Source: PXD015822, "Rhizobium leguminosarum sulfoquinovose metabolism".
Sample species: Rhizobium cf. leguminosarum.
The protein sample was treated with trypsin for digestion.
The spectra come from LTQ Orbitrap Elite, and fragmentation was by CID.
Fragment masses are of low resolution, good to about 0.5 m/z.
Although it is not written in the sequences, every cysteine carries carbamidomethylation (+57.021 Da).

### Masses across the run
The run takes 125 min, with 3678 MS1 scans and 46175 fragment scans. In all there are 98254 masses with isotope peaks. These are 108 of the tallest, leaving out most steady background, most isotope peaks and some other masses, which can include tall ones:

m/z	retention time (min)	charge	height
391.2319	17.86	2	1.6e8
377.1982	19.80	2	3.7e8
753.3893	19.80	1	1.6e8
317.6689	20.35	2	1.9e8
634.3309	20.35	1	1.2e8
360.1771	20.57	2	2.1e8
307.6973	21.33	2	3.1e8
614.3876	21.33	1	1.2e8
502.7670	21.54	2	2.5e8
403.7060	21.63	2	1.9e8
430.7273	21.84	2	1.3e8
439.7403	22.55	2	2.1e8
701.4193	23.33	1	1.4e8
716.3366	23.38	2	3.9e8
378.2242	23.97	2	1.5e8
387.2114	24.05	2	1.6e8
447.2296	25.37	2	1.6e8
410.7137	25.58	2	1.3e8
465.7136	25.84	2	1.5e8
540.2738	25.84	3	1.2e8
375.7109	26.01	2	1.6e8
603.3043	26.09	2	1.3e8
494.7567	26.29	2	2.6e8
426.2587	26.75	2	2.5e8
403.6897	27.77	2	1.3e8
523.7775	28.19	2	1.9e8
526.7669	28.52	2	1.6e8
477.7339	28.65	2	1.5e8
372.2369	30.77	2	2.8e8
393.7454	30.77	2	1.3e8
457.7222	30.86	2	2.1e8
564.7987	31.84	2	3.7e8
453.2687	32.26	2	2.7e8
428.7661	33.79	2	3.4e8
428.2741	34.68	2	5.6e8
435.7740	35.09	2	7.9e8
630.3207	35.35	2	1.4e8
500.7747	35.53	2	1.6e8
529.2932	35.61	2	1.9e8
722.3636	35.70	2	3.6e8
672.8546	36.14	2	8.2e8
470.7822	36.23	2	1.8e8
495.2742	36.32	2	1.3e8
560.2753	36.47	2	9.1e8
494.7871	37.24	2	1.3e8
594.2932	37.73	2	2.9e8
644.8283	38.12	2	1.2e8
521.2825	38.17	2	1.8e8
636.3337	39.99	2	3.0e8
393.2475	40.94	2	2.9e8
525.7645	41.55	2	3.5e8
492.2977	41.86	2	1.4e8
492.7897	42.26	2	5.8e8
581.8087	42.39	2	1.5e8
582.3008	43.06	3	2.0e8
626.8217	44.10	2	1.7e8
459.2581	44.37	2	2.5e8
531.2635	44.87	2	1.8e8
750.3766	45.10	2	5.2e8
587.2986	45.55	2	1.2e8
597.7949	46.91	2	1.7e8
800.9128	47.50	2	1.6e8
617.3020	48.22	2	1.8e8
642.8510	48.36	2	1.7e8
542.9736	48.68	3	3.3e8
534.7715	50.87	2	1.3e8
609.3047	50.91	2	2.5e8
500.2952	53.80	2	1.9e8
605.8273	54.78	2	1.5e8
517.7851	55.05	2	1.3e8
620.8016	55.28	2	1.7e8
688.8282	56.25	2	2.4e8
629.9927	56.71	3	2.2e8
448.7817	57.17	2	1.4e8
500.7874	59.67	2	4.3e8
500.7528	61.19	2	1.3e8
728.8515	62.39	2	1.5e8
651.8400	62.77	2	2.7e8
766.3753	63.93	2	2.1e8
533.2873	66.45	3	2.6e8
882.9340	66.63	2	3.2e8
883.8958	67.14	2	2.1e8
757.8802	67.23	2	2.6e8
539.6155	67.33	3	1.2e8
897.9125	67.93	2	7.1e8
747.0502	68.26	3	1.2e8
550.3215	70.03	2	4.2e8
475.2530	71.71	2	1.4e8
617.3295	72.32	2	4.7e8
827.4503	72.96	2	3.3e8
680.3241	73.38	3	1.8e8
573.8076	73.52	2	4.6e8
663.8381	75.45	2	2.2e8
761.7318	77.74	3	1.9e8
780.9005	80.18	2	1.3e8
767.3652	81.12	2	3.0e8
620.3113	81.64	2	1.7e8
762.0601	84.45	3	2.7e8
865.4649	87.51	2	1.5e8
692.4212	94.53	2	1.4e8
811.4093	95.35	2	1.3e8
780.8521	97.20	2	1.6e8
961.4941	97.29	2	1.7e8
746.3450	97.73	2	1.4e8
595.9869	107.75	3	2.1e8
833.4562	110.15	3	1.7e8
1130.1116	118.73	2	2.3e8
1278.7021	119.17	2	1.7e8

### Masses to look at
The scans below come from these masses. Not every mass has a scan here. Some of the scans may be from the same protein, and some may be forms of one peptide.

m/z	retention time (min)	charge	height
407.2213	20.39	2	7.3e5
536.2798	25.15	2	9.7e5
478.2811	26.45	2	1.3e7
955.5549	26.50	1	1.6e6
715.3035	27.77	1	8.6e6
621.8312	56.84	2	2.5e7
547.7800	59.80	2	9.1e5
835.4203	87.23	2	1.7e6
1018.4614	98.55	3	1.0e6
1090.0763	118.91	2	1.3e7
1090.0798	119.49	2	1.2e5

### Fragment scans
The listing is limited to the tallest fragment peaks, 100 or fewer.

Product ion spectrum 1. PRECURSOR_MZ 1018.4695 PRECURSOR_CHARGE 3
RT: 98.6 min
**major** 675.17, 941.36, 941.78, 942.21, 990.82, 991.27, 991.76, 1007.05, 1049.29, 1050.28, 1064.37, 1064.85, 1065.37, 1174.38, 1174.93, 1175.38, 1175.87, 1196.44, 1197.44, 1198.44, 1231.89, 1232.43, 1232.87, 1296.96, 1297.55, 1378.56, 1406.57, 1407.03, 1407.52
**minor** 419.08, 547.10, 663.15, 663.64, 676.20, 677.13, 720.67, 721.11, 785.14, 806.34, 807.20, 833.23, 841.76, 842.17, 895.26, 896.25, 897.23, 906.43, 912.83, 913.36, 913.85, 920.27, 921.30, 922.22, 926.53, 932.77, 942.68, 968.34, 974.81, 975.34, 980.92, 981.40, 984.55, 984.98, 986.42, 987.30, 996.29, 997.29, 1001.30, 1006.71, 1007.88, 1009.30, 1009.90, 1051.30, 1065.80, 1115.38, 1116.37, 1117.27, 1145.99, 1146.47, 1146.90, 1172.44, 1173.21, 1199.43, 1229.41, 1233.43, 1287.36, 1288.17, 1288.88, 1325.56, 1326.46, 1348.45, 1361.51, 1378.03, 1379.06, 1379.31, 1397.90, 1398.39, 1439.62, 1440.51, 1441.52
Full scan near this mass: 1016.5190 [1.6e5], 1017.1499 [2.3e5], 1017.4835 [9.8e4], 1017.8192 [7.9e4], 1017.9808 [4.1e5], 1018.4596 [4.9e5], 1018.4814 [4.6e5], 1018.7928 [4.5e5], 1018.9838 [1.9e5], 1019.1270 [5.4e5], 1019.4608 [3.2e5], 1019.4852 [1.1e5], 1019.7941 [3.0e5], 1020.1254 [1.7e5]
Match: unknown

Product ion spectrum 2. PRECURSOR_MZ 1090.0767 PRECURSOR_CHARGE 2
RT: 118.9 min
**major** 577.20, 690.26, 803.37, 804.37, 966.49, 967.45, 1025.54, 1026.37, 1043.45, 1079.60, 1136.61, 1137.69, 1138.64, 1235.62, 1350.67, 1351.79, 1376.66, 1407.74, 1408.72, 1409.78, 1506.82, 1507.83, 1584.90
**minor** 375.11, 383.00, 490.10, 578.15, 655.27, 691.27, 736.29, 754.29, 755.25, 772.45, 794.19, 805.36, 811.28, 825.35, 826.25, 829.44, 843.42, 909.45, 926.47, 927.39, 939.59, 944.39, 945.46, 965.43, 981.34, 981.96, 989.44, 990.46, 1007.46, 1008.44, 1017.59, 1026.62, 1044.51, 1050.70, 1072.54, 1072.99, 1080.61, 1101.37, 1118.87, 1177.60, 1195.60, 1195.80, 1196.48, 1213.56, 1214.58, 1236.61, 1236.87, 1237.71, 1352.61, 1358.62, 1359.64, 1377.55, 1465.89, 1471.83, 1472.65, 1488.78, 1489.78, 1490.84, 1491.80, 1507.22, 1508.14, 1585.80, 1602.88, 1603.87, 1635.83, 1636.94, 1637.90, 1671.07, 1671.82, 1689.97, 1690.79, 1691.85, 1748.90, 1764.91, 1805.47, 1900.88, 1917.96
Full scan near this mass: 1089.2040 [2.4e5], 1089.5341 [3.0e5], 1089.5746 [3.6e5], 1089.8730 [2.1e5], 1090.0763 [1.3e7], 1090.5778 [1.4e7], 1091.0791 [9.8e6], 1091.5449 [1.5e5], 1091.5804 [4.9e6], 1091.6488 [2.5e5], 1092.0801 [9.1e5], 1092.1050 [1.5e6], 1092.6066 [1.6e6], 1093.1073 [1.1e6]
Match: TVTIEEVGDVGLYLLSDLSR
Confidence in the match: 99%
Protein: Enoyl-[acyl-carrier-protein] reductase [NADH] (fabI, A0A444HUD9, Rhizobium leguminosarum)
Ion assignments:
ion	m/z
y10	1136.61
y10 isotope	1137.69
y13	1407.74
y13 isotope	1408.72
y8	966.49
y7	803.37
y11	1235.62
y12	1350.67
y6	690.26
b10-H2O	1025.54
b10	1043.45
y9	1079.60
y7 isotope	804.37
y5	577.20
y8 isotope	967.45
b10-H2O isotope	1026.37
y14	1506.82
b15-H2O	1584.90
y12 isotope	1351.79
b13	1376.66
b9	944.39
b10 isotope	1044.51
b15	1602.88
b12	1213.56
b14 or y14-NH3	1489.78
b7-H2O	754.29
y9 isotope	1080.61
b12-H2O	1195.60
b13 isotope	1377.55
y11 isotope	1236.61
y4	490.10
b6-H2O	655.27
y16	1764.91
b15-H2O isotope	1585.80
b15 isotope	1603.87
b16	1689.97
b13-H2O	1358.62
y5 isotope	578.15
b16 isotope	1690.79
b7	772.45
b9 isotope	945.46
y6 isotope	691.27
b7-H2O isotope	755.25
b14-H2O	1471.83
b12 isotope	1214.58
y15 isotope	1636.94
b16-H2O	1671.82
y14-H2O	1488.78
b13-H2O isotope	1359.64
y15	1635.83
y17++	939.59
b9-H2O	926.47
y3	375.11
a11	1072.54
b18	1917.96
b8-H2O	811.28
b8	829.44

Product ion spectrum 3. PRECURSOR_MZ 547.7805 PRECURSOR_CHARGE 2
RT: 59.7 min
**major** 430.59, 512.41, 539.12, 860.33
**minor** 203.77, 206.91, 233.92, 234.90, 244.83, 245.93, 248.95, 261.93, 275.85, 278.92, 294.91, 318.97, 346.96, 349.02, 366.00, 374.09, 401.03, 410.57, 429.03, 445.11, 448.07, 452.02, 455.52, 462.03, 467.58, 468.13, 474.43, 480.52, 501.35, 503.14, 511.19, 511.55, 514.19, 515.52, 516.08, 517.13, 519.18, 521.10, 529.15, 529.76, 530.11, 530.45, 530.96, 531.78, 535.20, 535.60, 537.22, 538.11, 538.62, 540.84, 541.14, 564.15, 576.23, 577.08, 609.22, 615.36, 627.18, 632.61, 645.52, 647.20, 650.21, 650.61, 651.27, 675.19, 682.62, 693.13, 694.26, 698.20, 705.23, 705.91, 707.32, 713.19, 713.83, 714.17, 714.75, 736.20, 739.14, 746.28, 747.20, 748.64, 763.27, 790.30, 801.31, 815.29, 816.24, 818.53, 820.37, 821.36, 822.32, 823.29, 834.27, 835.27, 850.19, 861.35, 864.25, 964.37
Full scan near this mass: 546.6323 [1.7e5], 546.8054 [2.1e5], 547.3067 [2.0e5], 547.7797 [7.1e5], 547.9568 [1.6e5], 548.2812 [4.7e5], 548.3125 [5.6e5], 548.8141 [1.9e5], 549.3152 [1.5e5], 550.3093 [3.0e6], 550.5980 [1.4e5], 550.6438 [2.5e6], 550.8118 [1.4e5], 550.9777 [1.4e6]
Match: SFPLMAVDSK
Confidence in the match: 99%
Protein: GNAT family N-acetyltransferase (A4U53_25970, A0A179BN34, Rhizobium leguminosarum)
Ion assignments:
ion	m/z
y8++	430.59
y8	860.33
a2	206.91
b8	861.35
b2	234.90
y6	650.21
y5	519.18
y4	448.07
y2	233.92
y7	763.27
y3	349.02

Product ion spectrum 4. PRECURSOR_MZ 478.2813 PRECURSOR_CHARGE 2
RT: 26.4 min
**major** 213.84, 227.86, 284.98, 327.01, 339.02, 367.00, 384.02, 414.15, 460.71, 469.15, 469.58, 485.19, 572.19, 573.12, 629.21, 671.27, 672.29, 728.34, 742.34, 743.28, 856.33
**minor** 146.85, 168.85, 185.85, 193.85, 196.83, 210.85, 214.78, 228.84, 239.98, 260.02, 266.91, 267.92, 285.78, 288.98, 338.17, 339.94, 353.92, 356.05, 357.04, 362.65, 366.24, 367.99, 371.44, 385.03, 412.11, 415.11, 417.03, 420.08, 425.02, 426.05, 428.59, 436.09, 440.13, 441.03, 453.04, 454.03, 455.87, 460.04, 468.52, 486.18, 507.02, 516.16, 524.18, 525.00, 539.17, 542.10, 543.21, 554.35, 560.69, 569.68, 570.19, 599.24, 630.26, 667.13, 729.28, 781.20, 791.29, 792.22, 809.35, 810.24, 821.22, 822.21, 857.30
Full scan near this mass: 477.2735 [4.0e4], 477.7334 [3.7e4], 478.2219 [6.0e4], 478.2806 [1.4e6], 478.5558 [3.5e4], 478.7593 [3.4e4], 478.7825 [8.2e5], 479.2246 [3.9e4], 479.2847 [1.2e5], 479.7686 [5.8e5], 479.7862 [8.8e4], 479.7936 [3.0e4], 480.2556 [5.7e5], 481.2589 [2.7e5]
Match: VNAVSAGPIK
Confidence in the match: 99%
Protein: Enoyl-[acyl-carrier-protein] reductase [NADH] (fabI, A0A444HUD9, Rhizobium leguminosarum)
Ion assignments:
ion	m/z
y6	572.19
y8	742.34
y7	671.27
prec-H2O++	469.15
b2	213.84
b3	284.98
y3-H2O	339.02
y8 isotope	743.28
y6 isotope	573.12
b4-NH3	367.00
b4	384.02
y5	485.19
y9	856.33
y4	414.15
y7 isotope	672.29
b2-NH3	196.83
a4	356.05
b9	809.35
y9++	428.59
b6	542.10
b5-H2O	453.04
y9 isotope	857.30
b6-H2O	524.18
b9-NH3	792.22
b4-NH3 isotope	367.99
b7	599.24
y4 isotope	415.11
b9 isotope	810.24
y5 isotope	486.18
b4 isotope	385.03
b6 isotope	543.21

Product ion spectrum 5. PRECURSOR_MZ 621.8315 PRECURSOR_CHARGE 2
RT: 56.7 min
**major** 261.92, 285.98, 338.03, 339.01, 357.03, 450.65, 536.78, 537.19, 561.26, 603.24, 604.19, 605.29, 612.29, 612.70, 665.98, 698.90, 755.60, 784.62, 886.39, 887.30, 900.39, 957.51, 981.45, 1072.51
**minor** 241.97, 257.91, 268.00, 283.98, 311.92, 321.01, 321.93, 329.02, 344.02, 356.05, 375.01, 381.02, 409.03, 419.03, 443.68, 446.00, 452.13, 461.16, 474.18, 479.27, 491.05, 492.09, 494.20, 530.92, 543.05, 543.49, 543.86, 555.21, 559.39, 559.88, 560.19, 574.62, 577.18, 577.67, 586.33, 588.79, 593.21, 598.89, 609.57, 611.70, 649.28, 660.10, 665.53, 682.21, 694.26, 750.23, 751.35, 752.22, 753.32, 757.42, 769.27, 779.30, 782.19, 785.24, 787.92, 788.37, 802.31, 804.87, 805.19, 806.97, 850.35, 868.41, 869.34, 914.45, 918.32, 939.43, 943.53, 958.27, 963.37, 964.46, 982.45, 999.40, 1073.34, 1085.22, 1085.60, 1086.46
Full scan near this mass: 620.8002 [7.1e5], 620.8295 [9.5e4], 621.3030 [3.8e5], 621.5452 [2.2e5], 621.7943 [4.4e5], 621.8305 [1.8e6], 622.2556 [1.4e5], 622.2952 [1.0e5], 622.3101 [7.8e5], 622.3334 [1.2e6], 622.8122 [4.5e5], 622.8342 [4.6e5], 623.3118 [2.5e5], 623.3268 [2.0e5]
Match: AVDAPDISVIKD
Confidence in the match: 99%
Protein: Enoyl-[acyl-carrier-protein] reductase [NADH] (fabI, A0A444HUD9, Rhizobium leguminosarum)
Ion assignments:
ion	m/z
y6++	338.03
y8	886.39
b10	981.45
y10	1072.51
y2	261.92
prec-H2O++	612.70
b4	357.03
y9	957.51
b3	285.98
y5	561.26
y10++	537.19
y8 isotope	887.30
b8-H2O	751.35
b10 isotope	982.45
b9	868.41
y3	375.01
y10 isotope	1073.34
b10-H2O	963.37
b7	682.21
y4	474.18
y9-H2O	939.43
b10-H2O isotope	964.46
b9-H2O	850.35
b3-H2O	268.00
b8	769.27
b8-H2O isotope	752.22

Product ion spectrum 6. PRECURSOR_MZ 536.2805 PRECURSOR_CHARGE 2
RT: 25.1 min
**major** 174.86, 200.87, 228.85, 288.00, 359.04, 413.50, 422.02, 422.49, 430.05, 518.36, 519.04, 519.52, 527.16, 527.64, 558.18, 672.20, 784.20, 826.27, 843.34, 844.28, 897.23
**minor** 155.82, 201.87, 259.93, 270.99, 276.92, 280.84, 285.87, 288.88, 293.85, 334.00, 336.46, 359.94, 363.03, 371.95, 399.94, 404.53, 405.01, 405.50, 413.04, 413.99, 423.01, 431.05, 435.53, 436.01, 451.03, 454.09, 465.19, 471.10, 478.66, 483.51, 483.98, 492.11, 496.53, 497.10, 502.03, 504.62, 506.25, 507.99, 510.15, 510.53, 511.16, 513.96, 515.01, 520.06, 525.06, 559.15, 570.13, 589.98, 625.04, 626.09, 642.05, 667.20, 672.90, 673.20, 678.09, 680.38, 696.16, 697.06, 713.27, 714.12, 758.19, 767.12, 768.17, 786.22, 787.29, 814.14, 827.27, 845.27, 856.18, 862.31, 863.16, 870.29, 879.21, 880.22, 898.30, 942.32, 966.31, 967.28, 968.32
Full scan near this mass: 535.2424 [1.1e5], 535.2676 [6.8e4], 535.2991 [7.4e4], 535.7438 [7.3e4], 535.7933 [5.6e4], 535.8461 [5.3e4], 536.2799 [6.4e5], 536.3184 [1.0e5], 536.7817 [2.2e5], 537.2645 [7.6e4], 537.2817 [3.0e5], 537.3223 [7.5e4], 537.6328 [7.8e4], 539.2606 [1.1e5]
Match: DIGNNQAALR
Confidence in the match: 99%
Protein: GNAT family N-acetyltransferase (A4U53_25970, A0A179BN34, Rhizobium leguminosarum)
Ion assignments:
ion	m/z
y8	843.34
y8++	422.02
prec-H2O++	527.64
a2	200.87
y8 isotope	844.28
y6	672.20
b2	228.85
y4	430.05
y2	288.00
y3	359.04
y5	558.18
y8-NH3	826.27
b9	897.23
b8	784.20
y1	174.86
b7-NH3	696.16
b8-NH3	767.12
b7	713.27
y7	786.22
b5	513.96
b4	399.94
b6	642.05
b6-NH3	625.04
y4 isotope	431.05
b9 isotope	898.30
b9-NH3	880.22
y8-NH3 isotope	827.27
y4-NH3	413.04
b3	285.87
y7 isotope	787.29
b7 isotope	714.12
a4	371.95
y5 isotope	559.15
y3 isotope	359.94
b9-H2O	879.21
b5-NH3	497.10
b6-NH3 isotope	626.09
b7-NH3 isotope	697.06
b5 isotope	515.01

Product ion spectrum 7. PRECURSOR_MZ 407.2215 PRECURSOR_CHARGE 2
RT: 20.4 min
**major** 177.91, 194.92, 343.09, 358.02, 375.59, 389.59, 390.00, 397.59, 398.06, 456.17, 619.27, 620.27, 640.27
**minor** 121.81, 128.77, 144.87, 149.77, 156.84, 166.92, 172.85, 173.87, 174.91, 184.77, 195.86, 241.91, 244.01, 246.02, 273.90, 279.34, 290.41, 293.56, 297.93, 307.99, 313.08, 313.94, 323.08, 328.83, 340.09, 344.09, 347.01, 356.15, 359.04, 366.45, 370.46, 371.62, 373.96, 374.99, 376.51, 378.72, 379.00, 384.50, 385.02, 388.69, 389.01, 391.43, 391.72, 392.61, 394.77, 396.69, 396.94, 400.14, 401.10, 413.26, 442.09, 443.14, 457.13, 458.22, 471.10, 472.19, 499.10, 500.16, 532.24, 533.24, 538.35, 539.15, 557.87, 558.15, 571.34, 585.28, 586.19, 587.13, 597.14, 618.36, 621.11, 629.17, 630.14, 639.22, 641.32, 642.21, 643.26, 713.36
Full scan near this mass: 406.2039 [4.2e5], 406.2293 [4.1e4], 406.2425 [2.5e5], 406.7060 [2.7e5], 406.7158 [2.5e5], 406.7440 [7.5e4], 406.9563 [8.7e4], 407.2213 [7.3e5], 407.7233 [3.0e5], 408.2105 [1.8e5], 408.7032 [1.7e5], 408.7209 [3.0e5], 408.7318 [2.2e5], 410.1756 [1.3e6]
Match: GHYLPAR
Confidence in the match: 99%
Protein: L,D-TPase catalytic domain-containing protein (A4A59_25430, A0A154IG01, Rhizobium leguminosarum)
Ion assignments:
ion	m/z
y5	619.27
prec-H2O++	398.06
b2	194.92
y4	456.17
y5 isotope	620.27
b3	358.02
y3	343.09
a2	166.92
b4	471.10
b6	639.22
b3 isotope	359.04
y4 isotope	457.13
b4 isotope	472.19

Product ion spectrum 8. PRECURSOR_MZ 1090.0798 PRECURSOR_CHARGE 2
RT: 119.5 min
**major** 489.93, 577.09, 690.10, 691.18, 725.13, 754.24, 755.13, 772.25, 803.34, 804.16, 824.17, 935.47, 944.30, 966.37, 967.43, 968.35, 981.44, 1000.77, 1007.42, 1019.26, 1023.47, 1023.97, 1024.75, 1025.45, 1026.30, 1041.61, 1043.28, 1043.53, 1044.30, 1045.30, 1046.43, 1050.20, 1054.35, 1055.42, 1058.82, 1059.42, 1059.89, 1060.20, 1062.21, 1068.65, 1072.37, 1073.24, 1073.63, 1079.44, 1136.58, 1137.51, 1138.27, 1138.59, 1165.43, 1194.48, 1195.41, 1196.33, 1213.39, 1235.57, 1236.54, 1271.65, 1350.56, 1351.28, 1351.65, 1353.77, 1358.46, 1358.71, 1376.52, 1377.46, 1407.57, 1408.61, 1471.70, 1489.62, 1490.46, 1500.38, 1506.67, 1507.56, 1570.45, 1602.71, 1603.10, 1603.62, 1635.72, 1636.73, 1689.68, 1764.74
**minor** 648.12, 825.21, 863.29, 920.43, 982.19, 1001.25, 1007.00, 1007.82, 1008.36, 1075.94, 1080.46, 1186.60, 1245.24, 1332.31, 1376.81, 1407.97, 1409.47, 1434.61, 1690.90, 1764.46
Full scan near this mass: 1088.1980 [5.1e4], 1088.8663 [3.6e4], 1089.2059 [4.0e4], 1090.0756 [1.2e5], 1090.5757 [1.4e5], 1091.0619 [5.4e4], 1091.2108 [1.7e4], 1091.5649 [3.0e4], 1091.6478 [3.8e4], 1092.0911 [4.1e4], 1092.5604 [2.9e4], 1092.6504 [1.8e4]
Same precursor as scan 2. The peaks in common include scan 2's y9, y10, y11, y12, y13, y14, y15 and y16.
Match: TVTIEEVGDVGLYLLSDLSR
Confidence in the match: 99%
Protein: Enoyl-[acyl-carrier-protein] reductase [NADH] (fabI, A0A444HUD9, Rhizobium leguminosarum)
Ion assignments:
ion	m/z
y10	1136.58
y13	1407.57
y10 isotope	1137.51
a11	1072.37
y8	966.37
y6	690.10
b7-H2O	754.24
y7	803.34
y12	1350.56
y8 isotope	967.43
b10	1043.28
y5	577.09
b9	944.30
b14	1489.62
b14-H2O	1471.70
y14	1506.67
y11	1235.57
y9	1079.44
y7 isotope	804.16
b10-H2O	1025.45
b15	1602.71
y15	1635.72
b13	1376.52
y11 isotope	1236.54
y14 isotope	1507.56
b12	1213.39
y15 isotope	1636.73
b7-H2O isotope	755.13
y16	1764.74
b16	1689.68
b7	772.25
y6 isotope	691.18
b14 isotope	1490.46
y9 isotope	1080.46

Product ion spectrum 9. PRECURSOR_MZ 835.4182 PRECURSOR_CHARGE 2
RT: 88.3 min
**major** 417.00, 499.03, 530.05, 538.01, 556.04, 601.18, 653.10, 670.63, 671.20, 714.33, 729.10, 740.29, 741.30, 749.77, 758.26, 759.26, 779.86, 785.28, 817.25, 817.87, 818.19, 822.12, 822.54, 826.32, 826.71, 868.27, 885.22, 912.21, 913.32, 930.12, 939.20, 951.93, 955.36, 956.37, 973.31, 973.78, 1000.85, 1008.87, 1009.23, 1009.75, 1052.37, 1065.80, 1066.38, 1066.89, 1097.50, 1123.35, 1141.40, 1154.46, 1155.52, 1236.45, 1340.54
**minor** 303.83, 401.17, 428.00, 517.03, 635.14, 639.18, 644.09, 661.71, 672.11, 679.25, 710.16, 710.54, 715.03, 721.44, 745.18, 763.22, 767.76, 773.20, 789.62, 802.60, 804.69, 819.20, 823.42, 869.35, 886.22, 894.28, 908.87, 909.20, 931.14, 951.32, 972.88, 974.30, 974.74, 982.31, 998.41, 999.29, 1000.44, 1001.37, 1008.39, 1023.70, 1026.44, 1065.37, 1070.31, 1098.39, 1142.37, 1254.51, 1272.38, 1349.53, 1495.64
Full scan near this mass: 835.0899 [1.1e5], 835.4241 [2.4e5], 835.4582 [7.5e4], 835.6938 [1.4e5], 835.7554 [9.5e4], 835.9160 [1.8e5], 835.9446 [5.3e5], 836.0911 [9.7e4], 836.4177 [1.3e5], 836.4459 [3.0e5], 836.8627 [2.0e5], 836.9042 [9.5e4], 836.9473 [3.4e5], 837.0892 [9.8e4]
Match: YSFMDASQPELILR
Confidence in the match: 90%
Protein: EAL domain-containing protein (A4U53_04975, A0A179BG59, Rhizobium leguminosarum)
Ion assignments:
ion	m/z
y6	740.29
y6 isotope	741.30
b9-H2O	1009.23
y10	1141.40
b8	930.12
y8	955.36
prec-H2O++	826.32
y8 isotope	956.37
y7	868.27
b8-H2O	912.21
y10-H2O	1123.35
y10 isotope	1142.37
y11-H2O	1254.51
y9	1026.44
y9-H2O	1008.39
y7 isotope	869.35
b8 isotope	931.14
b5	644.09
b13	1495.64
y11	1272.38
y3	401.17
y12++	710.16
b6	715.03

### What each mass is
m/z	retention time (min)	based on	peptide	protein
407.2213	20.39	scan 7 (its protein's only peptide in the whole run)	GHYLPAR	L,D-TPase catalytic domain-containing protein (A0A154IG01) (rests on one peptide)
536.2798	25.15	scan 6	DIGNNQAALR	GNAT family N-acetyltransferase (A0A179BN34)
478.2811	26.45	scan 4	VNAVSAGPIK	fabI
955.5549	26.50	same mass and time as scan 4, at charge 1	VNAVSAGPIK	fabI
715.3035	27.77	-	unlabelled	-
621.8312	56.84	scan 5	AVDAPDISVIKD	fabI
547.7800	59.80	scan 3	SFPLMAVDSK	GNAT family N-acetyltransferase (A0A179BN34)
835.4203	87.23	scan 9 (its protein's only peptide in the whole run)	YSFMDASQPELILR	EAL domain-containing protein (A0A179BG59) (rests on one peptide)
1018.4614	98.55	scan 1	unlabelled	-
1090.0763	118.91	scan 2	TVTIEEVGDVGLYLLSDLSR	fabI
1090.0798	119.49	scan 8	TVTIEEVGDVGLYLLSDLSR	fabI

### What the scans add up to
- Scans 2, 4, 5 and 8: 3 peptides of Enoyl-[acyl-carrier-protein] reductase [NADH] (fabI, A0A444HUD9, Rhizobium leguminosarum). These scans cover residues 187-196, 222-241 and 261-272 of its 272 residues.
- Scans 3 and 6: 2 peptides of GNAT family N-acetyltransferase (A4U53_25970, A0A179BN34, Rhizobium leguminosarum). These scans cover residues 72-81 and 147-156 of its 163 residues.